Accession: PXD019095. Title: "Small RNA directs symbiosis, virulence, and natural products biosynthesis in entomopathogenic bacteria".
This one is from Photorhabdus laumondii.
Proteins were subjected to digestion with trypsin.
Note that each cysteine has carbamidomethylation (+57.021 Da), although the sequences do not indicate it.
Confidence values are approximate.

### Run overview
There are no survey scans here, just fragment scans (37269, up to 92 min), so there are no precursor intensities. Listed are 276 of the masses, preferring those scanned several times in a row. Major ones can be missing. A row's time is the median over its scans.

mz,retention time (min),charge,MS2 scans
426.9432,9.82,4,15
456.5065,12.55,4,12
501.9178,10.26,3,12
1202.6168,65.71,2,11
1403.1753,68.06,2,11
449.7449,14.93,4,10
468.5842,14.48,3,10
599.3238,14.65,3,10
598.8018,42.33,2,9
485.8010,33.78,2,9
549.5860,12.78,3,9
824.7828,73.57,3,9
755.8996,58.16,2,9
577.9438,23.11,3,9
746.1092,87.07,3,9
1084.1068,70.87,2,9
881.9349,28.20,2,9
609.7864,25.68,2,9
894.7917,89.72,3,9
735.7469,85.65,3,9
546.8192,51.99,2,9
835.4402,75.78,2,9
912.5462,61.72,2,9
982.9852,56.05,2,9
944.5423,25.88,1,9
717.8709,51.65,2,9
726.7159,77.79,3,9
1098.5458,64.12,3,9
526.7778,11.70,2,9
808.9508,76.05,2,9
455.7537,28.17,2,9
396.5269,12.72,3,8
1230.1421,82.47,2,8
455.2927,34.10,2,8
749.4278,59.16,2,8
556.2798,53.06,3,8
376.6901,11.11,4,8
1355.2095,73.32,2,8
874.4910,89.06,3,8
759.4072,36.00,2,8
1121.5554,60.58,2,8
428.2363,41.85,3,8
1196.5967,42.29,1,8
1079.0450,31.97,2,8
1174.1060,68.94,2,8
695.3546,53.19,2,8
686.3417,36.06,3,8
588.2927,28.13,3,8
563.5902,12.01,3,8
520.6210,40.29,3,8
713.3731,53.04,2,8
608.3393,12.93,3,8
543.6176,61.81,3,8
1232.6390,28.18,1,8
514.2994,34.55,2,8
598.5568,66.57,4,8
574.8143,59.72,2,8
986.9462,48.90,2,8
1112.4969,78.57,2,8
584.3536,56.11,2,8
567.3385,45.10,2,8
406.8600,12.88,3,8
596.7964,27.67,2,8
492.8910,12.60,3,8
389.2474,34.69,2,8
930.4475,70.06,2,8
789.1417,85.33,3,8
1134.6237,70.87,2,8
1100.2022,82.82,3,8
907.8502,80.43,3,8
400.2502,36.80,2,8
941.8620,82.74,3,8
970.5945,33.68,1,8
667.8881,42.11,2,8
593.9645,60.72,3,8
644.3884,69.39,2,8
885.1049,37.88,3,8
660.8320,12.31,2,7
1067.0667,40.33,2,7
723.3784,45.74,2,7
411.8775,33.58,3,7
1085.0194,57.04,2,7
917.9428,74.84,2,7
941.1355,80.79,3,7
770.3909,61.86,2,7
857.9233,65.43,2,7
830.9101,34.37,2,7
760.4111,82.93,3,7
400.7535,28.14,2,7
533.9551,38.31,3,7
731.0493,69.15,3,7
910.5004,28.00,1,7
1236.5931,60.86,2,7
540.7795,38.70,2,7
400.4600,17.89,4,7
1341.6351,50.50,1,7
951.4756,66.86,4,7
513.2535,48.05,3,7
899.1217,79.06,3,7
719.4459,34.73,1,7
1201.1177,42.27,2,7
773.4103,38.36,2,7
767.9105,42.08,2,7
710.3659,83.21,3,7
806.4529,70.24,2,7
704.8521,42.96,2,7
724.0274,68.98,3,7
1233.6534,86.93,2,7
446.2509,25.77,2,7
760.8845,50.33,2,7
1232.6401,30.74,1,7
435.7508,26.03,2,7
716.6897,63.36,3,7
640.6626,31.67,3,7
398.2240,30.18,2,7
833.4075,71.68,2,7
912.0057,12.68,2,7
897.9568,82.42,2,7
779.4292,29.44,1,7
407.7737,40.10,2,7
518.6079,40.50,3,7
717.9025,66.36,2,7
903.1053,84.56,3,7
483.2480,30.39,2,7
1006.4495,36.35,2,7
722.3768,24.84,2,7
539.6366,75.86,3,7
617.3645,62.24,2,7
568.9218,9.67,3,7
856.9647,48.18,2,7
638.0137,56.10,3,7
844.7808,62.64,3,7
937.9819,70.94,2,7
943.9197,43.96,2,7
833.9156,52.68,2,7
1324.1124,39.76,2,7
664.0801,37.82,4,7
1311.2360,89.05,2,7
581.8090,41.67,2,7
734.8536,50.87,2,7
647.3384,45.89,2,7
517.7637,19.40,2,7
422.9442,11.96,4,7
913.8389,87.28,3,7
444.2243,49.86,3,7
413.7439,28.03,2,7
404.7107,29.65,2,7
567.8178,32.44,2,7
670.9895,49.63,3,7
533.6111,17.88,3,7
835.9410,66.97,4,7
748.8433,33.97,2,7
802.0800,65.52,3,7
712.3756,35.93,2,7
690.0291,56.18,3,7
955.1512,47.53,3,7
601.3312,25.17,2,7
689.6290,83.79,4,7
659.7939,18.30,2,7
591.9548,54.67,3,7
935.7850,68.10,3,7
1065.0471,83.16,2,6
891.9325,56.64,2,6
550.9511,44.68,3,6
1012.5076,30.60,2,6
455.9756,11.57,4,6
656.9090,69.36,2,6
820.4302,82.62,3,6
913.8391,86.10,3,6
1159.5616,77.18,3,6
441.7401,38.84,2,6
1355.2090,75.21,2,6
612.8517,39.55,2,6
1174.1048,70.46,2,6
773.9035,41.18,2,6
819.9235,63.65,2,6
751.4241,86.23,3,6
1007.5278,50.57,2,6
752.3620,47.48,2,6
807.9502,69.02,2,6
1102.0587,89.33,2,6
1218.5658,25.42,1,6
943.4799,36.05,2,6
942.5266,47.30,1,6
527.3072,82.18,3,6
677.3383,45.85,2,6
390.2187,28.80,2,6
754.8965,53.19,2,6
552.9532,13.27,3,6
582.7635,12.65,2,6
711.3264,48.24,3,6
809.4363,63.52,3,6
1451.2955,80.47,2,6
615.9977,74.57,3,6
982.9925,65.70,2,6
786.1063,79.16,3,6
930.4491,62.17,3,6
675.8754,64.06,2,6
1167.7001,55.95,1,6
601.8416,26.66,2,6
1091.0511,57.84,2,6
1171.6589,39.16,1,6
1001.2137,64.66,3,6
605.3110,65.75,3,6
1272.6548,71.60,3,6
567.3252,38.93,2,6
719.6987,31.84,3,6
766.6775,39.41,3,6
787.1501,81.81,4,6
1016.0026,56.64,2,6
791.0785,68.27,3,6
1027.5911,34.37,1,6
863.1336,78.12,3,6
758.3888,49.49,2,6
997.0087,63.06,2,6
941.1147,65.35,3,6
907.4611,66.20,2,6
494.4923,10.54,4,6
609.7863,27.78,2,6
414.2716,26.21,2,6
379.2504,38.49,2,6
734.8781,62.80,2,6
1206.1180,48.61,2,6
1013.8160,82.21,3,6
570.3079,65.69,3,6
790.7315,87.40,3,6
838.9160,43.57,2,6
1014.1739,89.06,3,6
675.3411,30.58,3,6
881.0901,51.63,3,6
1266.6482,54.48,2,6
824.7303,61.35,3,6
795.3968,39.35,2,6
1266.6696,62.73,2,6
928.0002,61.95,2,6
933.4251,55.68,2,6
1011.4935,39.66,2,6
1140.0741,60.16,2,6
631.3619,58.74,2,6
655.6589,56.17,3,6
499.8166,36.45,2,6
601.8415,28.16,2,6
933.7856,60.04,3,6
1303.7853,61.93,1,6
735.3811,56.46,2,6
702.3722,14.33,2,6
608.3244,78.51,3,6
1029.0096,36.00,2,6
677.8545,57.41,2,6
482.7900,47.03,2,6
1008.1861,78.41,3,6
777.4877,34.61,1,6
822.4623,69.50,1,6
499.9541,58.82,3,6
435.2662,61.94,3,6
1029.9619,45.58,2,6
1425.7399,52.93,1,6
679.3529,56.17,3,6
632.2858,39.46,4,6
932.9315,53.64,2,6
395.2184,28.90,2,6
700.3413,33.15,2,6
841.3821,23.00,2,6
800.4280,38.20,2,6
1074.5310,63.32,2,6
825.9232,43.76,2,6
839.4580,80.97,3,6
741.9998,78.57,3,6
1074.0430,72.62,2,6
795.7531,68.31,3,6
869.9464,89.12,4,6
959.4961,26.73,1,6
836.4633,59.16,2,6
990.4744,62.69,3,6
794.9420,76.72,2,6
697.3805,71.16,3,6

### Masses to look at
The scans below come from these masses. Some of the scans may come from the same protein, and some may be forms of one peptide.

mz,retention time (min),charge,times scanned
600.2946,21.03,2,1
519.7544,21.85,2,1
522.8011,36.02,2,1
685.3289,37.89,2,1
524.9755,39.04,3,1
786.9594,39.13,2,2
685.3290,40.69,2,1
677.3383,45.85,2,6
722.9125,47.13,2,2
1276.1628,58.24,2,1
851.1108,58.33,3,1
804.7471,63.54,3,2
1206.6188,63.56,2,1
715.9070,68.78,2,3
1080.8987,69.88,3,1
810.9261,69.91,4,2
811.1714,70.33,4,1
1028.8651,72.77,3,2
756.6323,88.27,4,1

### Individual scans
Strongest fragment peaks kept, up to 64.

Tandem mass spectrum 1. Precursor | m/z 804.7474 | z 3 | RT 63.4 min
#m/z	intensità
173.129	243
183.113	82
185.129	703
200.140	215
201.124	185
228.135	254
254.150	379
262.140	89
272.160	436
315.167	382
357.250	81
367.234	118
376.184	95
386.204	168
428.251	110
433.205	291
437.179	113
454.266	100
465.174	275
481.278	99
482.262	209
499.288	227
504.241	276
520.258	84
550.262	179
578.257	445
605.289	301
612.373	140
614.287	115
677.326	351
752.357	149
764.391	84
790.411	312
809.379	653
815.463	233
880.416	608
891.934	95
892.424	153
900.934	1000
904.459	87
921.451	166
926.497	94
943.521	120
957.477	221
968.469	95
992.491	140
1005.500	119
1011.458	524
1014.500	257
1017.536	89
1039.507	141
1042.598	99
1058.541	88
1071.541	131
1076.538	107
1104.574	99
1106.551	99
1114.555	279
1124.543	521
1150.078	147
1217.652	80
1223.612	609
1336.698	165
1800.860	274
Ion assignments: 262.140 -> y2 +DK, 376.184 -> y3 +N, 433.205 -> y4 +G, 504.241 -> y5 +A, 605.289 -> y6 +T, 752.357 -> y7 +F, 809.379 -> y8 +G, 880.416 -> y9 +A, 1011.458 -> y10 +M, 1124.543 -> y11 +L, 1223.612 -> y12 +V, 1336.698 -> y13 +I, 1800.860 -> y17, 900.934 -> y17++, 957.477 -> y18++ +I, 1014.500 -> y19++ +N, 1114.555 -> y21++ +SL, 1150.078 -> y22++ +A, 185.129 -> b2 +IA, 272.160 -> b3 +S, 499.288 -> b5 +LN, 612.373 -> b6 +I, 1076.538 -> b10, 891.934 -> y17-H2O++, 892.424 -> y17-NH3++, 1005.500 -> y19-H2O++, 254.150 -> b3-H2O, 367.234 -> b4-H2O, 481.278 -> b5-H2O, 482.262 -> b5-NH3, 173.129 -> internal-SL-CO, 183.113 -> internal-SL-H2O, 200.140 -> internal-LN-CO, 201.124 -> internal-SL, 228.135 -> internal-LN, 315.167 -> internal-SLN, 386.204 -> internal-ASLN, 428.251 -> internal-SLNI, 465.174 -> internal-PDDH, 578.257 -> internal-PDDHI, 677.326 -> internal-PDDHIV
Putative peptide: IASLNIPDDHIVLMAGFTAGNDK 0.99
Source protein: Bifunctional aspartokinase/homoserine dehydrogenase (thrA, A0A6L9JP66)

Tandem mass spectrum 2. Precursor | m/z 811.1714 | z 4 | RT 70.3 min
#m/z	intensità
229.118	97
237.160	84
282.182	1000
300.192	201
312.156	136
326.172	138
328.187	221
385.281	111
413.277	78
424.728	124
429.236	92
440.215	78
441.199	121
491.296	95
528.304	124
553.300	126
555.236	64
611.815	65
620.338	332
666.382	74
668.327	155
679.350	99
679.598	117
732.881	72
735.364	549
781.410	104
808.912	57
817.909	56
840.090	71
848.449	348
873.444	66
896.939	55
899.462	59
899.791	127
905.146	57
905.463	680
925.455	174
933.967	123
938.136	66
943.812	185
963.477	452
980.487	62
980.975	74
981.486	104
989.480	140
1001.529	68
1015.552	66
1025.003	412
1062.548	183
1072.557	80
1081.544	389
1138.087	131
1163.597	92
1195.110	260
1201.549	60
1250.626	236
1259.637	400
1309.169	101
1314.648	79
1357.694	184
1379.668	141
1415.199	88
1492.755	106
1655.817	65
Ion assignments: 491.296 -> y4, 620.338 -> y5 +E, 735.364 -> y6 +N[Deamidated], 848.449 -> y7 +I, 424.728 -> y7++, 963.477 -> y8 +D, 1062.548 -> y9 +V, 1163.597 -> y10 +T, 1250.626 -> y11 +S, 1379.668 -> y12 +E, 1492.755 -> y13 +L, 1655.817 -> y14 +Y, 896.939 -> y15++ +H, 925.455 -> y16++ +G, 989.480 -> y17++ +Q, 1025.003 -> y18++ +A, 1081.544 -> y19++ +L, 1138.087 -> y20++ +L, 1195.110 -> y21++ +N, 1259.637 -> y22++ +E, 840.090 -> y22+++, 1309.169 -> y23++ +V, 1357.694 -> y24++ +P, 905.463 -> y24+++, 1415.199 -> y25++ +D, 943.812 -> y25+++, 300.192 -> b3 +VTV, 413.277 -> b4 +I, 528.304 -> b5 +D, 980.487 -> y17-H2O++, 980.975 -> y17-NH3++, 282.182 -> b3-H2O, 385.281 -> a4, 229.118 -> internal-ID, 312.156 -> internal-DPV, 326.172 -> internal-IDP, 328.187 -> internal-VID, 429.236 -> internal-TVID, 440.215 -> internal-PVEN, 441.199 -> internal-DPVE, 553.300 -> internal-PVENL, 666.382 -> internal-PVENLL, 981.486 -> y17-NH3++ M+1
Putative peptide: VTVIDPVENLLAQGHYLESTVDIN[Deamidated]ESTKR 0.99
Source protein: Bifunctional aspartokinase/homoserine dehydrogenase (thrA, A0A6L9JP66)

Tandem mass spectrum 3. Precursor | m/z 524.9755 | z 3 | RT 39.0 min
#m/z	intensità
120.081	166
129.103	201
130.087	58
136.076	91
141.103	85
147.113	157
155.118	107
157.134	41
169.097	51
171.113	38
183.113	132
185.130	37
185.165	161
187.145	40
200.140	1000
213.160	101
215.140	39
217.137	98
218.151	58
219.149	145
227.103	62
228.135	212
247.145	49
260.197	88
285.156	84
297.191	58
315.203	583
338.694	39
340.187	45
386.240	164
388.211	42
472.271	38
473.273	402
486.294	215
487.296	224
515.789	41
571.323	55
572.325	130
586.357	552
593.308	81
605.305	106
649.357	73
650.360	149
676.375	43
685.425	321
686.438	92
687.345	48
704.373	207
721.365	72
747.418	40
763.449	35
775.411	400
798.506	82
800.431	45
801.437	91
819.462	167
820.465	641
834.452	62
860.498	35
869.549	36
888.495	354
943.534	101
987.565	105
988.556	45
Ion assignments: 147.113 -> y1 +K, 218.151 -> y2 +A, 315.203 -> y3 +P, 386.240 -> y4 +A, 473.273 -> y5 +S, 586.357 -> y6 +L, 685.425 -> y7 +V, 798.506 -> y8 +L, 869.549 -> y9 +A, 605.305 -> b6, 704.373 -> b7 +V, 775.411 -> b8 +A, 388.211 -> b8++, 888.495 -> b9 +L, 987.565 -> b10 +V, 129.103 -> y1-H2O, 130.087 -> y1-NH3, 200.140 -> y2-H2O, 297.191 -> y3-H2O, 228.135 -> y5-H2O++, 687.345 -> b7-NH3, 676.375 -> a7, 747.418 -> a8, 860.498 -> a9, 141.103 -> internal-AP-CO, 157.134 -> internal-AL-CO, 169.097 -> internal-AP, 171.113 -> internal-VA, 185.130 -> internal-AL, 185.165 -> internal-LV-CO, 213.160 -> internal-LV, 285.156 -> internal-GGVA, 120.081 -> immonium F, 686.438 -> y7 M+1, 988.556 -> b10 M+1
Putative peptide: KFSQGGVALVLSAPAK 0.99
Source protein: Bifunctional aspartokinase/homoserine dehydrogenase (thrA, A0A6L9JP66)

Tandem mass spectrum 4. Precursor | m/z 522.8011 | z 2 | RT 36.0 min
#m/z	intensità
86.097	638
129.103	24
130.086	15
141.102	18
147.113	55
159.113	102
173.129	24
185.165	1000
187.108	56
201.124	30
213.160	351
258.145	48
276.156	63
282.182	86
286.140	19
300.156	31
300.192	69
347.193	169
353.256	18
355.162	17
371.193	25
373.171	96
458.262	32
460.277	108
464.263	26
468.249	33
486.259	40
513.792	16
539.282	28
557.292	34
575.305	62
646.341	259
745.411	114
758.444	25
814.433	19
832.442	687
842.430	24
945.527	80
Ion assignments: 147.113 -> y1 +K, 276.156 -> y2 +E, 347.193 -> y3 +A, 460.277 -> y4 +I, 575.305 -> y5 +D, 646.341 -> y6 +A, 745.411 -> y7 +V, 832.442 -> y8 +S, 945.527 -> y9 +L, 213.160 -> b2 +VL, 300.192 -> b3 +S, 129.103 -> y1-H2O, 130.086 -> y1-NH3, 258.145 -> y2-H2O, 557.292 -> y5-H2O, 814.433 -> y8-H2O, 464.263 -> y9-H2O++, 282.182 -> b3-H2O, 185.165 -> a2, 513.792 -> p-H2O++, 159.113 -> internal-SV-CO, 173.129 -> internal-LS-CO, 187.108 -> internal-SV, 201.124 -> internal-LS, 286.140 -> internal-VAD, 300.156 -> internal-ADI, 371.193 -> internal-ADIA, 373.171 -> internal-SVAD, 86.097 -> immonium L/I
Putative peptide: VLSVADIAEK 0.99
Source protein: Bifunctional aspartokinase/homoserine dehydrogenase (thrA, A0A6L9JP66)

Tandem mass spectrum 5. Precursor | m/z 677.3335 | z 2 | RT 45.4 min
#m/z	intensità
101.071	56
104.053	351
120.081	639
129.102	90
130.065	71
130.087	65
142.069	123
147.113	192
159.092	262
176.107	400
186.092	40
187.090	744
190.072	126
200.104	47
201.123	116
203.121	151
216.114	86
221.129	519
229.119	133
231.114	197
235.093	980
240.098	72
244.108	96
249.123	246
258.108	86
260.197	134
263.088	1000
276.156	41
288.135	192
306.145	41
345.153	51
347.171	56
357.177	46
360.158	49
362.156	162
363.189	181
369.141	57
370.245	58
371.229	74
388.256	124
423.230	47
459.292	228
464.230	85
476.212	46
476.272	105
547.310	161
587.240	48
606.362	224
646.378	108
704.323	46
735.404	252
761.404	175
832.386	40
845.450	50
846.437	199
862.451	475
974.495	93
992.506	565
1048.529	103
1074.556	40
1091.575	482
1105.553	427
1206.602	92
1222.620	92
Ion assignments: 147.113 -> y1 +K, 260.197 -> y2 +L, 388.256 -> y3 +Q, 459.292 -> y4 +A, 606.362 -> y5 +F, 735.404 -> y6 +E, 992.506 -> y8 +EQ, 1091.575 -> y9 +V, 1222.620 -> y10 +M, 263.088 -> b2 +MM, 362.156 -> b3 +V, 129.102 -> y1-H2O, 130.087 -> y1-NH3, 370.245 -> y3-H2O, 371.229 -> y3-NH3, 845.450 -> y7-H2O, 846.437 -> y7-NH3, 423.230 -> y7-H2O++, 974.495 -> y8-H2O, 1074.556 -> y9-NH3, 235.093 -> a2, 200.104 -> internal-AQ, 201.123 -> internal-VE-CO, 203.121 -> internal-MV-CO, 229.119 -> internal-VE, 231.114 -> internal-MV, 240.098 -> internal-EQ-H2O, 258.108 -> internal-EQ, 347.171 -> internal-FAQ, 357.177 -> internal-VEQ, 360.158 -> internal-MVE, 476.212 -> internal-QEFA, 101.071 -> immonium Q, 104.053 -> immonium M, 120.081 -> immonium F
Putative peptide: MMVEQEFAQLK 0.99
Source protein: Bifunctional aspartokinase/homoserine dehydrogenase (thrA, A0A6L9JP66)
Likely co-fragmented peptide: FTGWTDVALSEK/2 at m/z 677.34, with 249.123 -> b2, 276.156 -> y2, 306.145 -> b3, 363.189 -> y3, 476.272 -> y4, 547.310 -> y5, 646.378 -> y6, 761.404 -> y7, 862.451 -> y8, 1048.529 -> y9, 1105.553 -> y10, 1206.602 -> y11

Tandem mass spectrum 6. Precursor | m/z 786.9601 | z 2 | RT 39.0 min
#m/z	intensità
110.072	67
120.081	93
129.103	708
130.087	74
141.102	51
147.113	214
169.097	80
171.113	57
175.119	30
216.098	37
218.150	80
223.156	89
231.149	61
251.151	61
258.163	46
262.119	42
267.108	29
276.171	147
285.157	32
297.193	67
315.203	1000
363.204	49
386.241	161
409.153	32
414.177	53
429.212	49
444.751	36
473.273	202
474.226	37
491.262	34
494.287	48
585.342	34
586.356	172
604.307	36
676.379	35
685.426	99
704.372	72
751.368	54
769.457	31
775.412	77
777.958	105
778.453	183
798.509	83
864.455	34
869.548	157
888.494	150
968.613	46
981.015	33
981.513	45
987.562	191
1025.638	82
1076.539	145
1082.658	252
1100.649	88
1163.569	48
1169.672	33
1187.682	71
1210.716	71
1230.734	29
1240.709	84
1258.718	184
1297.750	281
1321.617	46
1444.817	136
The same neutral mass as scan 3, at another charge and at about the same time. Shared peaks include scan 3's y2, y3, y4, y5, y6, y7, y8 and y9.
Ion assignments: 147.113 -> y1 +K, 218.150 -> y2 +A, 315.203 -> y3 +P, 386.241 -> y4 +A, 473.273 -> y5 +S, 586.356 -> y6 +L, 685.426 -> y7 +V, 798.509 -> y8 +L, 869.548 -> y9 +A, 968.613 -> y10 +V, 1025.638 -> y11 +G, 1082.658 -> y12 +G, 1210.716 -> y13 +Q, 1297.750 -> y14 +S, 1444.817 -> y15 +F, 276.171 -> b2 +KF, 363.204 -> b3 +S, 491.262 -> b4 +Q, 704.372 -> b7 +GGV, 775.412 -> b8 +A, 888.494 -> b9 +L, 444.751 -> b9++, 987.562 -> b10 +V, 494.287 -> b10++, 1100.649 -> b11 +L, 1187.682 -> b12 +S, 1258.718 -> b13 +A, 129.103 -> y1-H2O, 130.087 -> y1-NH3, 297.193 -> y3-H2O, 258.163 -> b2-H2O, 1169.672 -> b12-H2O, 585.342 -> b12-H2O++, 1240.709 -> b13-H2O, 676.379 -> a7, 1230.734 -> a13, 777.958 -> p-H2O++, 778.453 -> p-NH3++, 141.102 -> internal-AP-CO, 169.097 -> internal-AP, 171.113 -> internal-VA, 216.098 -> internal-SQ, 285.157 -> internal-GGVA, 120.081 -> immonium F
Putative peptide: KFSQGGVALVLSAPAK 0.99
Source protein: Bifunctional aspartokinase/homoserine dehydrogenase (thrA, A0A6L9JP66)

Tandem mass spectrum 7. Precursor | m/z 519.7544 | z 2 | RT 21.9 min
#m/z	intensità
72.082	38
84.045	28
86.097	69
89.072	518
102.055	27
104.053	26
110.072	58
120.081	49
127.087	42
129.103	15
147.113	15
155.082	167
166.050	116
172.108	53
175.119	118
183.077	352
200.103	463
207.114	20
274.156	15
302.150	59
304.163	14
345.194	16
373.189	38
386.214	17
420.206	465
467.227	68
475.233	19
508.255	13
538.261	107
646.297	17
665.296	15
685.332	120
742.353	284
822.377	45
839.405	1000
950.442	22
Ion assignments: 175.119 -> y1 +R, 304.163 -> y2 +E, 467.227 -> y3 +Y, 538.261 -> y4 +A, 685.332 -> y5 +F, 742.353 -> y6 +G, 839.405 -> y7 +P, 420.206 -> y7++, 200.103 -> b2 +AQ, 822.377 -> y7-NH3, 950.442 -> y8-NH3, 475.233 -> y8-H2O++, 183.077 -> b2-NH3, 172.108 -> a2, 127.087 -> internal-PG-CO, 155.082 -> internal-PG, 302.150 -> internal-PGF, 373.189 -> internal-PGFA, 665.296 -> internal-PGFAYE, 84.045 -> immonium E-H2O, 102.055 -> immonium E, 120.081 -> immonium F
Putative peptide: AQPGFAYER 0.99
Source protein: Bifunctional aspartokinase/homoserine dehydrogenase (thrA, A0A6L9JP66)

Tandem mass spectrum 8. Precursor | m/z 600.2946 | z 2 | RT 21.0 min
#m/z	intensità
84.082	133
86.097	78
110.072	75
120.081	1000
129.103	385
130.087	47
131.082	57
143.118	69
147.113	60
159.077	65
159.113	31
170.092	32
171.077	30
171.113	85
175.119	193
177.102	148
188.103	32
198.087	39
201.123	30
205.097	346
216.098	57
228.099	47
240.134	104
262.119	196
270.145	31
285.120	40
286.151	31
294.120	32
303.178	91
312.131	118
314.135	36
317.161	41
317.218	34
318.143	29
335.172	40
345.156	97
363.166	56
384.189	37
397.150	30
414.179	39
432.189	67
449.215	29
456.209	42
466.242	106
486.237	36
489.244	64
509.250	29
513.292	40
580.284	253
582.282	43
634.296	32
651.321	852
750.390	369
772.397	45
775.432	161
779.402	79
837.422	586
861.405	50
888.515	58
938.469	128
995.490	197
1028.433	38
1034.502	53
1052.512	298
Ion assignments: 175.119 -> y1 +R, 303.178 -> y2 +Q, 466.242 -> y3 +Y, 580.284 -> y4 +N, 651.321 -> y5 +A, 750.390 -> y6 +V, 837.422 -> y7 +S, 938.469 -> y8 +T, 995.490 -> y9 +G, 1052.512 -> y10 +G, 205.097 -> b2 +FG, 262.119 -> b3 +G, 363.166 -> b4 +T, 286.151 -> y2-NH3, 449.215 -> y3-NH3, 634.296 -> y5-NH3, 489.244 -> y9-H2O++, 1034.502 -> y10-H2O, 345.156 -> b4-H2O, 432.189 -> b5-H2O, 177.102 -> a2, 335.172 -> a4, 131.082 -> internal-GT-CO, 143.118 -> internal-VA-CO, 159.077 -> internal-GT, 171.113 -> internal-VA, 198.087 -> internal-GGT-H2O, 216.098 -> internal-GGT, 120.081 -> immonium F
Putative peptide: FGGTSVANYQR 0.99
Source protein: Bifunctional aspartokinase/homoserine dehydrogenase (thrA, A0A6L9JP66)

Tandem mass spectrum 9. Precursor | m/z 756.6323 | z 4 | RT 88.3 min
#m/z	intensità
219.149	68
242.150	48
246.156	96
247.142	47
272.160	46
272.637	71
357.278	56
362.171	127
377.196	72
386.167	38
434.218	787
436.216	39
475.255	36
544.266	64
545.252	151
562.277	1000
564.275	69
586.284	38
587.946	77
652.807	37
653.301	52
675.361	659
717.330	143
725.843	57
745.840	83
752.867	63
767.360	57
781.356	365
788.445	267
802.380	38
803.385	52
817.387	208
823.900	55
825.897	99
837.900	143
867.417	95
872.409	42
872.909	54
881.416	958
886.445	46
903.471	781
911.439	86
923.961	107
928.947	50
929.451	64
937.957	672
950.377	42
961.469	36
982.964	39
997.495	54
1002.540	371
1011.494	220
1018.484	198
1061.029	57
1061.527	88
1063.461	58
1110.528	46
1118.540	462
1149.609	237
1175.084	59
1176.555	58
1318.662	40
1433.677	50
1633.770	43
Ion assignments: 246.156 -> y2 +AR, 377.196 -> y3 +M, 434.218 -> y4 +G, 562.277 -> y5 +Q, 675.361 -> y6 +L, 788.445 -> y7 +L, 903.471 -> y8 +D, 1002.540 -> y9 +V, 1149.609 -> y10 +F, 272.160 -> b3 +TVA, 586.284 -> b6 +GQE, 1318.662 -> b12, 1433.677 -> b13 +D, 752.867 -> b14++ +A, 1633.770 -> b15 +E, 817.387 -> b15++, 881.416 -> b16++ +Q, 587.946 -> b16+++, 937.957 -> b17++ +I, 1011.494 -> b18++ +F, 1061.029 -> b19++ +V, 1118.540 -> b20++ +D, 1175.084 -> b21++ +L, 886.445 -> y8-NH3, 872.409 -> b16-H2O++, 872.909 -> b16-NH3++, 928.947 -> b17-H2O++, 929.451 -> b17-NH3++, 219.149 -> internal-FV-CO, 242.150 -> internal-QI, 247.142 -> internal-FV, 362.171 -> internal-FVD, 386.167 -> internal-AGQE, 475.255 -> internal-IFVD, 1061.527 -> b19++ M+1
Putative peptide: TVAGQEIITHMHDAEQIFVDLLQGMAR 0.99
Source protein: Bifunctional aspartokinase/homoserine dehydrogenase (thrA, A0A6L9JP66)

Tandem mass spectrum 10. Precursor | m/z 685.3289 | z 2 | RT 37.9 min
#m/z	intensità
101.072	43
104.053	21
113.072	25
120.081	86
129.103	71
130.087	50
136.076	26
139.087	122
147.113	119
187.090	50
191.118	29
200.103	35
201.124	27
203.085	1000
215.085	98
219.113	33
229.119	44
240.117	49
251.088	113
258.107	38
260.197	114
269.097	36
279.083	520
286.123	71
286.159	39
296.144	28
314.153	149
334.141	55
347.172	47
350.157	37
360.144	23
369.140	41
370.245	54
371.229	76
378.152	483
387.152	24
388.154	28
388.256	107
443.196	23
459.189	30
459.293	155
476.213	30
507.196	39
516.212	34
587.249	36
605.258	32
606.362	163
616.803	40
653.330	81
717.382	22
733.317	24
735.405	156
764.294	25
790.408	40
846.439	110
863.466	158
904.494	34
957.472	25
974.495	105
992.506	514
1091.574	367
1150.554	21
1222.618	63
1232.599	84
Against scan 5, this peptide measures about 15.99 Da heavier. Recurring here: that scan's y2, y3, y4, y5, y6, y8, y9 and y10. Moved by the same mass: scan 5's b2 to 279.083, b3 to 378.152.
Ion assignments: 147.113 -> y1 +K, 260.197 -> y2 +L, 388.256 -> y3 +Q, 459.293 -> y4 +A, 606.362 -> y5 +F, 735.405 -> y6 +E, 863.466 -> y7 +Q, 992.506 -> y8 +E, 1091.574 -> y9 +V, 1222.618 -> y10 +M, 279.083 -> b2 +M[Oxidation]M, 378.152 -> b3 +V, 507.196 -> b4 +E, 764.294 -> b6 +QE, 129.103 -> y1-H2O, 130.087 -> y1-NH3, 370.245 -> y3-H2O, 371.229 -> y3-NH3, 846.439 -> y7-NH3, 974.495 -> y8-H2O, 215.085 -> b2-CH4SO, 314.153 -> b3-CH4SO, 360.144 -> b3-H2O, 443.196 -> b4-CH4SO, 251.088 -> a2, 350.157 -> a3, 653.330 -> p-CH4SO++, 191.118 -> internal-FA-CO, 200.103 -> internal-AQ, 201.124 -> internal-VE-CO, 219.113 -> internal-FA, 229.119 -> internal-VE, 258.107 -> internal-EQ, 347.172 -> internal-FAQ, 369.140 -> internal-EQE-H2O, 387.152 -> internal-EQE, 476.213 -> internal-QEFA, 101.072 -> immonium Q, 104.053 -> immonium M, 120.081 -> immonium F
Putative peptide: M[Oxidation]MVEQEFAQLK 0.90 or MM[Oxidation]VEQEFAQLK 0.10
The peaks do not settle the modification site.
Source protein: Bifunctional aspartokinase/homoserine dehydrogenase (thrA, A0A6L9JP66)

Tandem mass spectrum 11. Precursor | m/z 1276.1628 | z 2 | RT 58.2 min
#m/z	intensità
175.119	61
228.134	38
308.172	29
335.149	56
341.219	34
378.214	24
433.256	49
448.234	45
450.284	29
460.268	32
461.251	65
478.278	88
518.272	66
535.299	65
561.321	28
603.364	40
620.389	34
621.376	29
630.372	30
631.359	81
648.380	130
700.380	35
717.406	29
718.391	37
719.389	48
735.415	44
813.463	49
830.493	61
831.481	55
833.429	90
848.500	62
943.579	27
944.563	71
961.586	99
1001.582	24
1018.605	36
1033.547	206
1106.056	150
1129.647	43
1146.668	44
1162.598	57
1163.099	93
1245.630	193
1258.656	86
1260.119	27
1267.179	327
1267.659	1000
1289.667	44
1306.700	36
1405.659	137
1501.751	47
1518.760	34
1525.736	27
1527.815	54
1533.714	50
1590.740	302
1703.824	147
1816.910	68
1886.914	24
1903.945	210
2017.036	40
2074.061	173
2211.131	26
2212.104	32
Ion assignments: 175.119 -> y1 +R, 335.149 -> y2 +C, 448.234 -> y3 +I, 561.321 -> y4 +L, 719.389 -> y6 +AS, 833.429 -> y7 +N, 1033.547 -> y9 +SI, 1245.630 -> y11 +PD, 1405.659 -> y12 +C, 1533.714 -> y13 +Q, 1590.740 -> y14 +G, 1703.824 -> y15 +L, 1816.910 -> y16 +L, 2017.036 -> y18 +IS, 2074.061 -> y19 +G, 1106.056 -> y20++ +H, 1162.598 -> y21++ +L, 228.134 -> b2 +QV, 341.219 -> b3 +L, 478.278 -> b4 +H, 535.299 -> b5 +G, 648.380 -> b6 +I, 735.415 -> b7 +S, 848.500 -> b8 +L, 961.586 -> b9 +L, 1018.605 -> b10 +G, 1146.668 -> b11 +Q, 1306.700 -> b12 +C, 460.268 -> b4-H2O, 461.251 -> b4-NH3, 518.272 -> b5-NH3, 630.372 -> b6-H2O, 631.359 -> b6-NH3, 717.406 -> b7-H2O, 718.391 -> b7-NH3, 830.493 -> b8-H2O, 831.481 -> b8-NH3, 943.579 -> b9-H2O, 944.563 -> b9-NH3, 1001.582 -> b10-NH3, 1129.647 -> b11-NH3, 1289.667 -> b12-NH3, 1501.751 -> b14-NH3, 450.284 -> a4, 620.389 -> a6, 1267.659 -> p-NH3++, 308.172 -> internal-LHG, 1163.099 -> y21++ M+1
Putative peptide: QVLHGISLLGQCPDSINASLICR 0.99
Source protein: Bifunctional aspartokinase/homoserine dehydrogenase (thrA, A0A6L9JP66)

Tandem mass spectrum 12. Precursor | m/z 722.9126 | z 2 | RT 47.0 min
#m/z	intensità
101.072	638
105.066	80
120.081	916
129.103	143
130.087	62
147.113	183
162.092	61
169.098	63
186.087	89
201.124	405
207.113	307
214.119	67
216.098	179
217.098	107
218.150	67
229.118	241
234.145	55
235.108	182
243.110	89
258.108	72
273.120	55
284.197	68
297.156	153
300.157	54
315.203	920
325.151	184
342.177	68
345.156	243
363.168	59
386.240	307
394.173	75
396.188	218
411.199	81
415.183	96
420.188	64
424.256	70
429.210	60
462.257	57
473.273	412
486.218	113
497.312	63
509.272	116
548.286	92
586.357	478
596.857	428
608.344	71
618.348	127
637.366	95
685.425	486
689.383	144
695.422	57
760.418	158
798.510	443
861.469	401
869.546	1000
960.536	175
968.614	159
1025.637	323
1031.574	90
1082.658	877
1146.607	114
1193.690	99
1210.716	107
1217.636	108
Against scan 3, this peptide measures about 128.09 Da lighter. The peaks in common include that scan's y2, y3, y4, y5, y6, y7, y8 and y9.
Ion assignments: 147.113 -> y1 +K, 218.150 -> y2 +A, 315.203 -> y3 +P, 386.240 -> y4 +A, 473.273 -> y5 +S, 586.357 -> y6 +L, 685.425 -> y7 +V, 798.510 -> y8 +L, 869.546 -> y9 +A, 968.614 -> y10 +V, 1025.637 -> y11 +G, 1082.658 -> y12 +G, 1210.716 -> y13 +Q, 235.108 -> b2 +FS, 363.168 -> b3 +Q, 420.188 -> b4 +G, 129.103 -> y1-H2O, 130.087 -> y1-NH3, 201.124 -> y2-NH3, 1193.690 -> y13-NH3, 596.857 -> y13-H2O++, 217.098 -> b2-H2O, 345.156 -> b3-H2O, 207.113 -> a2, 169.098 -> internal-AP, 186.087 -> internal-QG, 214.119 -> internal-GGV, 216.098 -> internal-SQ, 243.110 -> internal-QGG, 273.120 -> internal-SQG, 284.197 -> internal-VAL, 342.177 -> internal-QGGV, 101.072 -> immonium Q, 120.081 -> immonium F
Putative peptide: FSQGGVALVLSAPAK 0.99
Source protein: Bifunctional aspartokinase/homoserine dehydrogenase (thrA, A0A6L9JP66)
Likely co-fragmented peptide: DIADAVTAAGVEVSK/2 at m/z 723.38, with 229.118 -> b2, 234.145 -> y2, 300.157 -> b3, 415.183 -> b4, 462.257 -> y4, 486.218 -> b5, 618.348 -> y6, 689.383 -> y7, 760.418 -> y8, 861.469 -> y9, 960.536 -> y10, 1031.574 -> y11, 1146.607 -> y12, 1217.636 -> y13

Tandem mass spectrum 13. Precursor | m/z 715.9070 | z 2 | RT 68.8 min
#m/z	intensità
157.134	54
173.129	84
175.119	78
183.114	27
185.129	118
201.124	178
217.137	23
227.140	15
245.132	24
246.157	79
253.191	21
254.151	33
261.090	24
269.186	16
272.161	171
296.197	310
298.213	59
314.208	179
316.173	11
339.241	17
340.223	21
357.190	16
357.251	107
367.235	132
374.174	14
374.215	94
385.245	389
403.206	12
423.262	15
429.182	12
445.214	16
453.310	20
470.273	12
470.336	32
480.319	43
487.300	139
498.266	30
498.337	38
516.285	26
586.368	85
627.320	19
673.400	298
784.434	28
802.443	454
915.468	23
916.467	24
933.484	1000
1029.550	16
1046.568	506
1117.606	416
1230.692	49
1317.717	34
Ion assignments: 175.119 -> y1 +R, 246.157 -> y2 +A, 374.215 -> y3 +Q, 487.300 -> y4 +L, 586.368 -> y5 +V, 673.400 -> y6 +S, 802.443 -> y7 +E, 933.484 -> y8 +M, 1046.568 -> y9 +I, 1117.606 -> y10 +A, 1230.692 -> y11 +I, 1317.717 -> y12 +S, 201.124 -> b2 +LS, 314.208 -> b3 +I, 385.245 -> b4 +A, 357.190 -> y3-NH3, 470.273 -> y4-NH3, 784.434 -> y7-H2O, 915.468 -> y8-H2O, 1029.550 -> y9-NH3, 183.114 -> b2-H2O, 296.197 -> b3-H2O, 367.235 -> b4-H2O, 480.319 -> b5-H2O, 173.129 -> a2, 357.251 -> a4, 157.134 -> internal-IA-CO, 185.129 -> internal-IA, 217.137 -> internal-IM-CO, 245.132 -> internal-IM, 254.151 -> internal-SIA-H2O, 261.090 -> internal-ME, 272.161 -> internal-SIA, 298.213 -> internal-IAI, 316.173 -> internal-AIM, 374.174 -> internal-IME, 445.214 -> internal-AIME, 916.467 -> y8-H2O M+1
Putative peptide: LSIAIMESVLQAR 0.99
Source protein: Bifunctional aspartokinase/homoserine dehydrogenase (thrA, A0A6L9JP66)

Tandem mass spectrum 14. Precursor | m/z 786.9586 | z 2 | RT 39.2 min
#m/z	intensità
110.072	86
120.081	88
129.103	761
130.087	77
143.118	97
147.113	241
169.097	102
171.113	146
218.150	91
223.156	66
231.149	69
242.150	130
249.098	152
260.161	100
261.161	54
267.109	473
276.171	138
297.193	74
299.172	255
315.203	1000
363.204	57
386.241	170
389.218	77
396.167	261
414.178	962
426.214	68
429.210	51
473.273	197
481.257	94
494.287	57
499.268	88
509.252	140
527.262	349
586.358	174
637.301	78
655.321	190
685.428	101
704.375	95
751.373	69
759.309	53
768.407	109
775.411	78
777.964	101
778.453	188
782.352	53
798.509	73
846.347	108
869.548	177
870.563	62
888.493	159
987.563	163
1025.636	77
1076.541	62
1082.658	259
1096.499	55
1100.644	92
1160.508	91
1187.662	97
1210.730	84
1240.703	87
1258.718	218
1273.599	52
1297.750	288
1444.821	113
Same neutral mass as scan 3, at another charge and at about the same time. Shared peaks include that scan's y2, y3, y4, y5, y6, y7, y8 and y9.
Ion assignments: 147.113 -> y1 +K, 218.150 -> y2 +A, 315.203 -> y3 +P, 386.241 -> y4 +A, 473.273 -> y5 +S, 586.358 -> y6 +L, 685.428 -> y7 +V, 798.509 -> y8 +L, 869.548 -> y9 +A, 1025.636 -> y11 +GV, 1082.658 -> y12 +G, 1297.750 -> y14 +SQ, 1444.821 -> y15 +F, 276.171 -> b2 +KF, 363.204 -> b3 +S, 704.375 -> b7, 775.411 -> b8 +A, 888.493 -> b9 +L, 987.563 -> b10 +V, 494.287 -> b10++, 1100.644 -> b11 +L, 1258.718 -> b13 +SA, 129.103 -> y1-H2O, 130.087 -> y1-NH3, 297.193 -> y3-H2O, 1240.703 -> b13-H2O, 778.453 -> p-NH3++, 143.118 -> internal-VA-CO, 169.097 -> internal-AP, 171.113 -> internal-VA, 120.081 -> immonium F, 870.563 -> y9 M+1
Putative peptide: KFSQGGVALVLSAPAK 0.99
Source protein: Bifunctional aspartokinase/homoserine dehydrogenase (thrA, A0A6L9JP66)

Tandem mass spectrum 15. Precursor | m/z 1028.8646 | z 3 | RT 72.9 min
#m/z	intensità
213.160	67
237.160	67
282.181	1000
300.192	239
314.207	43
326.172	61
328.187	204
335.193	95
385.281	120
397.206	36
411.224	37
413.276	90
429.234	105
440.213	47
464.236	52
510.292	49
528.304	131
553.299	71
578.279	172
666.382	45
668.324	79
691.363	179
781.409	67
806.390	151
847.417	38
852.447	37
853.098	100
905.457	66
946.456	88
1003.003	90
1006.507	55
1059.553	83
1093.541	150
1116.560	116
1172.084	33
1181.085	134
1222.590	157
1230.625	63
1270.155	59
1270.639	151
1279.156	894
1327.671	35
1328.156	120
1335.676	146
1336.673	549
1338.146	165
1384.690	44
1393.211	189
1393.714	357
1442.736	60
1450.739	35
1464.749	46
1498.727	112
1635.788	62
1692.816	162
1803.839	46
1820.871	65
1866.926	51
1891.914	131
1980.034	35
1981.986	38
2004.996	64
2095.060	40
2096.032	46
Compared with scan 2, the neutral mass is about 157.08 Da lighter. Shared peaks include that scan's b3, b4 and b5. Moved by the same mass: that scan's y6 to 578.279 (y5 here), y7 to 691.363 (y6 here), y8 to 806.390 (y7 here), y9 to 905.457 (y8 here), y10 to 1006.507 (y9 here).
Ion assignments: 335.193 -> y3 +STK, 464.236 -> y4 +E, 578.279 -> y5 +N, 691.363 -> y6 +I, 806.390 -> y7 +D, 905.457 -> y8 +V, 1006.507 -> y9 +T, 1093.541 -> y10 +S, 1222.590 -> y11 +E, 1335.676 -> y12 +L, 1498.727 -> y13 +Y, 1635.788 -> y14 +H, 1692.816 -> y15 +G, 1820.871 -> y16 +Q, 1891.914 -> y17 +A, 946.456 -> y17++, 2004.996 -> y18 +L, 1003.003 -> y18++, 1059.553 -> y19++ +L, 1116.560 -> y20++ +N, 1181.085 -> y21++ +E, 1230.625 -> y22++ +V, 1279.156 -> y23++ +P, 1336.673 -> y24++ +D, 1393.211 -> y25++ +I, 1442.736 -> y26++ +V, 300.192 -> b3 +VTV, 413.276 -> b4 +I, 528.304 -> b5 +D, 1803.839 -> y16-NH3, 1172.084 -> y21-H2O++, 1270.155 -> y23-H2O++, 1270.639 -> y23-NH3++, 1327.671 -> y24-H2O++, 1328.156 -> y24-NH3++, 1384.690 -> y25-NH3++, 282.181 -> b3-H2O, 510.292 -> b5-H2O, 385.281 -> a4, 213.160 -> internal-VI, 314.207 -> internal-TVI, 326.172 -> internal-IDP, 328.187 -> internal-VID, 429.234 -> internal-TVID, 440.213 -> internal-PVEN, 553.299 -> internal-PVENL, 666.382 -> internal-PVENLL, 1393.714 -> y25++ M+1
Putative peptide: VTVIDPVENLLAQGHYLESTVDINESTK 0.99
Source protein: Bifunctional aspartokinase/homoserine dehydrogenase (thrA, A0A6L9JP66)

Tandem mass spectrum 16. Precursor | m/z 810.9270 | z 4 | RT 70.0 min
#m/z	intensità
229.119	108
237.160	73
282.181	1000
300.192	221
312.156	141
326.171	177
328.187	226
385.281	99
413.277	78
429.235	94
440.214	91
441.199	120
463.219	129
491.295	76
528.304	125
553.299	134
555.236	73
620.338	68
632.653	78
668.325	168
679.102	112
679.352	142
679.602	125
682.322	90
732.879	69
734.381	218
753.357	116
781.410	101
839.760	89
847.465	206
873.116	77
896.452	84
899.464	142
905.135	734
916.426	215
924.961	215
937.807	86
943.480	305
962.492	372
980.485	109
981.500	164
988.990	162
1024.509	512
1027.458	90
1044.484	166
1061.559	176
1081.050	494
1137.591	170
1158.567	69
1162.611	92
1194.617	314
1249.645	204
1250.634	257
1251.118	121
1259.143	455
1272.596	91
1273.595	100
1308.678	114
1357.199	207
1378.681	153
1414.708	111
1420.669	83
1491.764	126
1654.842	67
Against scan 2, the neutral mass is about 0.98 Da lighter. Shared peaks include that scan's b3, b4, b5, y4 and y5. Shifted by that mass: that scan's y6 to 734.381, y7 to 847.465, y8 to 962.492, y9 to 1061.559, y10 to 1162.611.
Ion assignments: 491.295 -> y4, 620.338 -> y5 +E, 734.381 -> y6 +N, 847.465 -> y7 +I, 962.492 -> y8 +D, 1061.559 -> y9 +V, 1162.611 -> y10 +T, 1249.645 -> y11 +S, 1378.681 -> y12 +E, 1491.764 -> y13 +L, 1654.842 -> y14 +Y, 896.452 -> y15++ +H, 924.961 -> y16++ +G, 988.990 -> y17++ +Q, 1024.509 -> y18++ +A, 1081.050 -> y19++ +L, 1137.591 -> y20++ +L, 1194.617 -> y21++ +N, 1259.143 -> y22++ +E, 839.760 -> y22+++, 1308.678 -> y23++ +V, 1357.199 -> y24++ +P, 905.135 -> y24+++, 1414.708 -> y25++ +D, 943.480 -> y25+++, 300.192 -> b3 +VTV, 413.277 -> b4 +I, 528.304 -> b5 +D, 980.485 -> y17-NH3++, 1250.634 -> y22-NH3++, 282.181 -> b3-H2O, 385.281 -> a4, 229.119 -> internal-ID, 312.156 -> internal-DPV, 326.171 -> internal-IDP, 328.187 -> internal-VID, 429.235 -> internal-TVID, 440.214 -> internal-PVEN, 441.199 -> internal-DPVE, 553.299 -> internal-PVENL, 1251.118 -> y22-NH3++ M+1
Putative peptide: VTVIDPVENLLAQGHYLESTVDINESTKR 0.99
Source protein: Bifunctional aspartokinase/homoserine dehydrogenase (thrA, A0A6L9JP66)

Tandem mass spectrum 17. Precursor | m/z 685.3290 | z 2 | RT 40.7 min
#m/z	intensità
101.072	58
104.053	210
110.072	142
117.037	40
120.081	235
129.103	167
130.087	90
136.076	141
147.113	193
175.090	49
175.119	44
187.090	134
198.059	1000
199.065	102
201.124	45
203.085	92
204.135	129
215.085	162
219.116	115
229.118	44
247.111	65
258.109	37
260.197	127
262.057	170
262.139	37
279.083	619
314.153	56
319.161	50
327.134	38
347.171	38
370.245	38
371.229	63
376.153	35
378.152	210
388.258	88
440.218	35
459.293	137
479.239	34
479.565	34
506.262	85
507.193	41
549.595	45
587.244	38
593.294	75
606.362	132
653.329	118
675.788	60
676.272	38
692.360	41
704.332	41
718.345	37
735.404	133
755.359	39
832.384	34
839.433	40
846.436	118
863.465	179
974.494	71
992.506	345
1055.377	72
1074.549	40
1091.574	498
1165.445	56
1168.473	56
The same precursor as scan 10, but 3 min later. A modification may sit on another residue here, which would move the fragments between the two sites. The peaks in common include scan 10's y2, y3, y4, y5, y6, y7, y8 and y9.
Ion assignments: 147.113 -> y1 +K, 260.197 -> y2 +L, 388.258 -> y3 +Q, 459.293 -> y4 +A, 606.362 -> y5 +F, 735.404 -> y6 +E, 863.465 -> y7 +Q, 992.506 -> y8 +E, 1091.574 -> y9 +V, 279.083 -> b2 +MM[Oxidation], 378.152 -> b3 +V, 507.193 -> b4 +E, 129.103 -> y1-H2O, 130.087 -> y1-NH3, 370.245 -> y3-H2O, 371.229 -> y3-NH3, 846.436 -> y7-NH3, 974.494 -> y8-H2O, 1074.549 -> y9-NH3, 215.085 -> b2-CH4SO, 314.153 -> b3-CH4SO, 653.329 -> p-CH4SO++, 201.124 -> internal-VE-CO, 219.116 -> internal-FA, 229.118 -> internal-VE, 247.111 -> internal-M[Oxidation]V, 258.109 -> internal-EQ, 347.171 -> internal-FAQ, 376.153 -> internal-M[Oxidation]VE, 101.072 -> immonium Q, 104.053 -> immonium M, 120.081 -> immonium F
Putative peptide: MM[Oxidation]VEQEFAQLK 0.85 or M[Oxidation]MVEQEFAQLK 0.15
The peaks do not settle the modification site.
Source protein: Bifunctional aspartokinase/homoserine dehydrogenase (thrA, A0A6L9JP66)

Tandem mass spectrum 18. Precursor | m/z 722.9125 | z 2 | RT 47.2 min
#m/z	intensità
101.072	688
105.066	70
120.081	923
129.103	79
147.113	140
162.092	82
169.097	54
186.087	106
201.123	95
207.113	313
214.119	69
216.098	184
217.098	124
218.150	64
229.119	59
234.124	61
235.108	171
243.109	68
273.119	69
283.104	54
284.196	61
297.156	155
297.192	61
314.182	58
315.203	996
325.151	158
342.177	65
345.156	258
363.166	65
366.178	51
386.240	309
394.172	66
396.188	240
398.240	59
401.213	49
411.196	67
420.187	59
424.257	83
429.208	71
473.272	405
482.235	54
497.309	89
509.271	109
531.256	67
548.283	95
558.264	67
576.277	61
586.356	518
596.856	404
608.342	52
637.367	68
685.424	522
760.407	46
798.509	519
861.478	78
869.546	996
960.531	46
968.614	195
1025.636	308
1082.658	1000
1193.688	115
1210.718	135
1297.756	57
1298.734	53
Same precursor as scan 12 and at about the same time. Recurring here: scan 12's y6, y7, y8, y9, y10, y11, y12 and y13.
Ion assignments: 147.113 -> y1 +K, 218.150 -> y2 +A, 315.203 -> y3 +P, 386.240 -> y4 +A, 473.272 -> y5 +S, 586.356 -> y6 +L, 685.424 -> y7 +V, 798.509 -> y8 +L, 869.546 -> y9 +A, 968.614 -> y10 +V, 1025.636 -> y11 +G, 1082.658 -> y12 +G, 1210.718 -> y13 +Q, 1297.756 -> y14 +S, 235.108 -> b2 +FS, 363.166 -> b3 +Q, 420.187 -> b4 +G, 576.277 -> b6 +GV, 760.407 -> b8 +AL, 129.103 -> y1-H2O, 201.123 -> y2-NH3, 297.192 -> y3-H2O, 1193.688 -> y13-NH3, 596.856 -> y13-H2O++, 217.098 -> b2-H2O, 345.156 -> b3-H2O, 558.264 -> b6-H2O, 207.113 -> a2, 548.283 -> a6, 169.097 -> internal-AP, 186.087 -> internal-QG, 214.119 -> internal-GGV, 216.098 -> internal-SQ, 243.109 -> internal-QGG, 273.119 -> internal-SQG, 284.196 -> internal-VAL, 342.177 -> internal-QGGV, 101.072 -> immonium Q, 120.081 -> immonium F
Putative peptide: FSQGGVALVLSAPAK 0.99
Source protein: Bifunctional aspartokinase/homoserine dehydrogenase (thrA, A0A6L9JP66)

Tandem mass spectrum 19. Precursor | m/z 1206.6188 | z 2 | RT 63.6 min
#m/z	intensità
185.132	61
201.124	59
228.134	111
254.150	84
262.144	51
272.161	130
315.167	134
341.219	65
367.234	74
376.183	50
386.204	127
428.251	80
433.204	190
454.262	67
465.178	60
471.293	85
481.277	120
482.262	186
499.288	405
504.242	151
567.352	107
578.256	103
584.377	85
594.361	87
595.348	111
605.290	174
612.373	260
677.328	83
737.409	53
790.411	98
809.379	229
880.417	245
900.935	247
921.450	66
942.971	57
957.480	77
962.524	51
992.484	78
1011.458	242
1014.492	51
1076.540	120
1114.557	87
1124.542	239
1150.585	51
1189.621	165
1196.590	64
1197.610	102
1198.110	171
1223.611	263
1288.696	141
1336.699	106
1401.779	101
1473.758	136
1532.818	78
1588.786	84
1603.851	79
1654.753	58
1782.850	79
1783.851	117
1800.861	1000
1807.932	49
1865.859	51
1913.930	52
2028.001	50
Same neutral mass as scan 1, in a different charge state and at about the same time. Recurring here: that scan's y11, y12, y13, y17, y17++, y18++, y19++ and y21++.
Ion assignments: 376.183 -> y3 +NDK, 433.204 -> y4 +G, 504.242 -> y5 +A, 605.290 -> y6 +T, 809.379 -> y8 +GF, 880.417 -> y9 +A, 1011.458 -> y10 +M, 1124.542 -> y11 +L, 1223.611 -> y12 +V, 1336.699 -> y13 +I, 1473.758 -> y14 +H, 1588.786 -> y15 +D, 1800.861 -> y17 +PD, 900.935 -> y17++, 1913.930 -> y18 +I, 957.480 -> y18++, 2028.001 -> y19 +N, 1014.492 -> y19++, 1114.557 -> y21++ +SL, 185.132 -> b2 +IA, 272.161 -> b3 +S, 499.288 -> b5 +LN, 612.373 -> b6 +I, 1076.540 -> b10, 1189.621 -> b11 +I, 1288.696 -> b12 +V, 1401.779 -> b13 +L, 1532.818 -> b14 +M, 1603.851 -> b15 +A, 1807.932 -> b17 +GF, 1782.850 -> y17-H2O, 1783.851 -> y17-NH3, 254.150 -> b3-H2O, 367.234 -> b4-H2O, 481.277 -> b5-H2O, 482.262 -> b5-NH3, 594.361 -> b6-H2O, 595.348 -> b6-NH3, 471.293 -> a5, 584.377 -> a6, 1197.610 -> p-H2O++, 1198.110 -> p-NH3++, 201.124 -> internal-SL, 228.134 -> internal-LN, 315.167 -> internal-SLN, 341.219 -> internal-LNI, 386.204 -> internal-ASLN, 428.251 -> internal-SLNI, 465.178 -> internal-PDDH, 578.256 -> internal-PDDHI, 677.328 -> internal-PDDHIV
Putative peptide: IASLNIPDDHIVLMAGFTAGNDK 0.99
Source protein: Bifunctional aspartokinase/homoserine dehydrogenase (thrA, A0A6L9JP66)

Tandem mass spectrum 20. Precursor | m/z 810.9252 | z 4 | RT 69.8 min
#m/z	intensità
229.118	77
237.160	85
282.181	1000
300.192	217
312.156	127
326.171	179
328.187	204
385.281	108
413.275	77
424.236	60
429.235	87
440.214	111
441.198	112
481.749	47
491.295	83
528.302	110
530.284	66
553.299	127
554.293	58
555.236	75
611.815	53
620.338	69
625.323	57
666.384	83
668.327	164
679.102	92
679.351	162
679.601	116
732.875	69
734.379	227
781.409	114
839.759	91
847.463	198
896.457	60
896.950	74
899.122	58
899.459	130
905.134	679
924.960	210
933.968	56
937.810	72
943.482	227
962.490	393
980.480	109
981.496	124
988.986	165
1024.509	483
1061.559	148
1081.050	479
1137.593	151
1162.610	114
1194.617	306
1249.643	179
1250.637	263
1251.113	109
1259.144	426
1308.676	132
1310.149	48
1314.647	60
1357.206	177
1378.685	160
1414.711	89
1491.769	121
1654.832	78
The same precursor as scan 16 and at about the same time. Recurring here: that scan's y21++, y22++, y22+++, y23++, y24++, y24+++, y25++ and y25+++.
Ion assignments: 491.295 -> y4, 620.338 -> y5 +E, 734.379 -> y6 +N, 847.463 -> y7 +I, 424.236 -> y7++, 962.490 -> y8 +D, 481.749 -> y8++, 1061.559 -> y9 +V, 1162.610 -> y10 +T, 1249.643 -> y11 +S, 625.323 -> y11++, 1378.685 -> y12 +E, 1491.769 -> y13 +L, 1654.832 -> y14 +Y, 896.457 -> y15++ +H, 924.960 -> y16++ +G, 988.986 -> y17++ +Q, 1024.509 -> y18++ +A, 1081.050 -> y19++ +L, 1137.593 -> y20++ +L, 1194.617 -> y21++ +N, 1259.144 -> y22++ +E, 839.759 -> y22+++, 1308.676 -> y23++ +V, 1357.206 -> y24++ +P, 905.134 -> y24+++, 1414.711 -> y25++ +D, 943.482 -> y25+++, 300.192 -> b3 +VTV, 413.275 -> b4 +I, 528.302 -> b5 +D, 980.480 -> y17-NH3++, 1250.637 -> y22-NH3++, 282.181 -> b3-H2O, 385.281 -> a4, 229.118 -> internal-ID, 312.156 -> internal-DPV, 326.171 -> internal-IDP, 328.187 -> internal-VID, 429.235 -> internal-TVID, 440.214 -> internal-PVEN, 441.198 -> internal-DPVE, 553.299 -> internal-PVENL, 666.384 -> internal-PVENLL, 554.293 -> internal-PVENL M+1, 896.950 -> y15++ M+1
Putative peptide: VTVIDPVENLLAQGHYLESTVDINESTKR 0.99
Source protein: Bifunctional aspartokinase/homoserine dehydrogenase (thrA, A0A6L9JP66)

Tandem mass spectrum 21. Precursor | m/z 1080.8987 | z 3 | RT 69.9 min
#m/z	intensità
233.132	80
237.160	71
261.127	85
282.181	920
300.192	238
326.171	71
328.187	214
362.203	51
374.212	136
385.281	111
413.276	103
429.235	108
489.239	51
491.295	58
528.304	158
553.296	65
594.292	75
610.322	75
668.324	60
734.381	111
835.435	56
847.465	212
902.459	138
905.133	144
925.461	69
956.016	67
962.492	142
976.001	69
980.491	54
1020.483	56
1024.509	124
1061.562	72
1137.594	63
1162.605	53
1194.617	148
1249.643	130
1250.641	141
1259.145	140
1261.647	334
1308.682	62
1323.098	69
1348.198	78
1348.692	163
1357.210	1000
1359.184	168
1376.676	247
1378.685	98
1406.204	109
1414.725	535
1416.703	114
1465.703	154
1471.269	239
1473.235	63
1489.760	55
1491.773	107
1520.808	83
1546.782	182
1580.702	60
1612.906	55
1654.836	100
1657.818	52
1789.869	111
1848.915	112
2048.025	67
Same neutral mass as scan 20, at another charge and at about the same time. The peaks in common include scan 20's y14, y18++, y20++, y21++, y22++, y23++, y24++ and y25++.
Ion assignments: 491.295 -> y4, 734.381 -> y6 +NE, 847.465 -> y7 +I, 962.492 -> y8 +D, 1061.562 -> y9 +V, 1162.605 -> y10 +T, 1249.643 -> y11 +S, 1378.685 -> y12 +E, 1491.773 -> y13 +L, 1654.836 -> y14 +Y, 1848.915 -> y16 +GH, 2048.025 -> y18 +AQ, 1024.509 -> y18++, 1137.594 -> y20++ +LL, 1194.617 -> y21++ +N, 1259.145 -> y22++ +E, 1308.682 -> y23++ +V, 1357.210 -> y24++ +P, 1414.725 -> y25++ +D, 1471.269 -> y26++ +I, 300.192 -> b3 +VTV, 413.276 -> b4 +I, 528.304 -> b5 +D, 1348.198 -> y24-H2O++, 1348.692 -> y24-NH3++, 1406.204 -> y25-NH3++, 282.181 -> b3-H2O, 385.281 -> a4, 326.171 -> internal-IDP, 328.187 -> internal-VID, 429.235 -> internal-TVID, 553.296 -> internal-PVENL, 1250.641 -> y11 M+1
Putative peptide: VTVIDPVENLLAQGHYLESTVDINESTKR 0.99
Source protein: Bifunctional aspartokinase/homoserine dehydrogenase (thrA, A0A6L9JP66)

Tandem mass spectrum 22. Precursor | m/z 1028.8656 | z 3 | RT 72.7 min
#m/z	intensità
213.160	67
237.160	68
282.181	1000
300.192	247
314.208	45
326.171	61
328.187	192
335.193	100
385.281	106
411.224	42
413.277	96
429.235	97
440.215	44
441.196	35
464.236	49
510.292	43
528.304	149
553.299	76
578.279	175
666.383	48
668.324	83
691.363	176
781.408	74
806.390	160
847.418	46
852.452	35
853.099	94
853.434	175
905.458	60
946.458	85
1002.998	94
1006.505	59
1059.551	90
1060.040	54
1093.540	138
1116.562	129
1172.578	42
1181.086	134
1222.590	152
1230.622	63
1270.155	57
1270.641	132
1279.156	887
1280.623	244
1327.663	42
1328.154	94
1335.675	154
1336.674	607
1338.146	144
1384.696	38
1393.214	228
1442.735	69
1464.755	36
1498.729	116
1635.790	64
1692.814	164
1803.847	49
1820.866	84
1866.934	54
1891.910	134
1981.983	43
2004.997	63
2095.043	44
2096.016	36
The same precursor as scan 15 and at about the same time. Shared peaks include that scan's y18++, y19++, y20++, y21++, y22++, y23++, y25++ and y26++.
Ion assignments: 335.193 -> y3 +STK, 464.236 -> y4 +E, 578.279 -> y5 +N, 691.363 -> y6 +I, 806.390 -> y7 +D, 905.458 -> y8 +V, 1006.505 -> y9 +T, 1093.540 -> y10 +S, 1222.590 -> y11 +E, 1335.675 -> y12 +L, 1498.729 -> y13 +Y, 1635.790 -> y14 +H, 1692.814 -> y15 +G, 1820.866 -> y16 +Q, 1891.910 -> y17 +A, 946.458 -> y17++, 2004.997 -> y18 +L, 1002.998 -> y18++, 1059.551 -> y19++ +L, 1116.562 -> y20++ +N, 1181.086 -> y21++ +E, 1230.622 -> y22++ +V, 1279.156 -> y23++ +P, 1393.214 -> y25++ +ID, 1442.735 -> y26++ +V, 300.192 -> b3 +VTV, 413.277 -> b4 +I, 528.304 -> b5 +D, 1803.847 -> y16-NH3, 1172.578 -> y21-NH3++, 1270.641 -> y23-NH3++, 1327.663 -> y24-H2O++, 1328.154 -> y24-NH3++, 1384.696 -> y25-NH3++, 282.181 -> b3-H2O, 510.292 -> b5-H2O, 385.281 -> a4, 213.160 -> internal-VI, 314.208 -> internal-TVI, 326.171 -> internal-IDP, 328.187 -> internal-VID, 429.235 -> internal-TVID, 440.215 -> internal-PVEN, 441.196 -> internal-DPVE, 553.299 -> internal-PVENL, 666.383 -> internal-PVENLL, 1060.040 -> y19++ M+1
Putative peptide: VTVIDPVENLLAQGHYLESTVDINESTK 0.99
Source protein: Bifunctional aspartokinase/homoserine dehydrogenase (thrA, A0A6L9JP66)

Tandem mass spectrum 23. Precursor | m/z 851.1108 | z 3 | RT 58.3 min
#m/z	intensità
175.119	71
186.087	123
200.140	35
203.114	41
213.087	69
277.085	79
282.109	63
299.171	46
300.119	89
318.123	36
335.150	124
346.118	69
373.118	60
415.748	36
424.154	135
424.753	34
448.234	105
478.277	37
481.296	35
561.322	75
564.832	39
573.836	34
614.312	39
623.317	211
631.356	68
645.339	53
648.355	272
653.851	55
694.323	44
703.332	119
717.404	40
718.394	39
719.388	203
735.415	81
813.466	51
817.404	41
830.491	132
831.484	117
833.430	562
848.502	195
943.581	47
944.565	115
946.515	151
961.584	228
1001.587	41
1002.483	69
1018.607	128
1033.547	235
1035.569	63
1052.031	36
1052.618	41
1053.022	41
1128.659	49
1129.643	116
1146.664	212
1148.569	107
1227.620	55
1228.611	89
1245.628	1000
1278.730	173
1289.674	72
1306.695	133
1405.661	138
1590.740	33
Same neutral mass as scan 11, in a different charge state and at about the same time. The peaks in common include that scan's y3, y4, y6, y7, y9, y11, y12 and y14.
Ion assignments: 175.119 -> y1 +R, 335.150 -> y2 +C, 448.234 -> y3 +I, 561.322 -> y4 +L, 648.355 -> y5 +S, 719.388 -> y6 +A, 833.430 -> y7 +N, 946.515 -> y8 +I, 1033.547 -> y9 +S, 1148.569 -> y10 +D, 1245.628 -> y11 +P, 623.317 -> y11++, 1405.661 -> y12 +C, 703.332 -> y12++, 1590.740 -> y14 +GQ, 478.277 -> b4, 735.415 -> b7 +GIS, 848.502 -> b8 +L, 424.753 -> b8++, 961.584 -> b9 +L, 481.296 -> b9++, 1018.607 -> b10 +G, 1146.664 -> b11 +Q, 573.836 -> b11++, 1306.695 -> b12 +C, 653.851 -> b12++, 318.123 -> y2-NH3, 1227.620 -> y11-H2O, 1228.611 -> y11-NH3, 614.312 -> y11-H2O++, 694.323 -> y12-H2O++, 631.356 -> b6-NH3, 717.404 -> b7-H2O, 718.394 -> b7-NH3, 830.491 -> b8-H2O, 415.748 -> b8-H2O++, 943.581 -> b9-H2O, 944.565 -> b9-NH3, 1001.587 -> b10-NH3, 1128.659 -> b11-H2O, 1129.643 -> b11-NH3, 564.832 -> b11-H2O++, 1289.674 -> b12-NH3, 645.339 -> b12-NH3++, 200.140 -> a2, 186.087 -> internal-GQ, 213.087 -> internal-PD, 282.109 -> internal-PDS-H2O, 299.171 -> internal-LGQ, 300.119 -> internal-PDS, 346.118 -> internal-GQC, 373.118 -> internal-CPD, 831.484 -> b8-H2O M+1
Putative peptide: QVLHGISLLGQCPDSINASLICR 0.99
Source protein: Bifunctional aspartokinase/homoserine dehydrogenase (thrA, A0A6L9JP66)

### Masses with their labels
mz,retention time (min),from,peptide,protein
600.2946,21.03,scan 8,FGGTSVANYQR,thrA
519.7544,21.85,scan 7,AQPGFAYER,thrA
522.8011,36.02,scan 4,VLSVADIAEK,thrA
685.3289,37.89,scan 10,M[Oxidation]MVEQEFAQLK (site uncertain),thrA
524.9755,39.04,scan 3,KFSQGGVALVLSAPAK,thrA
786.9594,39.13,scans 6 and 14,KFSQGGVALVLSAPAK,thrA
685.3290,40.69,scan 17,MM[Oxidation]VEQEFAQLK (site uncertain),thrA
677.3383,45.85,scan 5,MMVEQEFAQLK,thrA
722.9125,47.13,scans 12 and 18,FSQGGVALVLSAPAK,thrA
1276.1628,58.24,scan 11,QVLHGISLLGQCPDSINASLICR,thrA
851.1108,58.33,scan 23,QVLHGISLLGQCPDSINASLICR,thrA
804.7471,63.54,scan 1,IASLNIPDDHIVLMAGFTAGNDK,thrA
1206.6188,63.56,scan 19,IASLNIPDDHIVLMAGFTAGNDK,thrA
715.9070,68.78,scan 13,LSIAIMESVLQAR,thrA
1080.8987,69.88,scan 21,VTVIDPVENLLAQGHYLESTVDINESTKR,thrA
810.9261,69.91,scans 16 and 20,VTVIDPVENLLAQGHYLESTVDINESTKR,thrA
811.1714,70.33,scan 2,VTVIDPVENLLAQGHYLESTVDIN[Deamidated]ESTKR,thrA
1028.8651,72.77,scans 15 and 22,VTVIDPVENLLAQGHYLESTVDINESTK,thrA
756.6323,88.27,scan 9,TVAGQEIITHMHDAEQIFVDLLQGMAR,thrA

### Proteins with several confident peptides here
- Scans 1, 2, 3, 4, 5, 6, 7, 8, 9, 10, 11, 12, 13, 14, 15, 16, 17, 18, 19, 20, 21, 22 and 23: 12 peptides of Bifunctional aspartokinase/homoserine dehydrogenase (thrA, A0A6L9JP66). These scans cover residues 6-42, 54-89, 92-125, 129-141 and 145-196 of its 819 residues.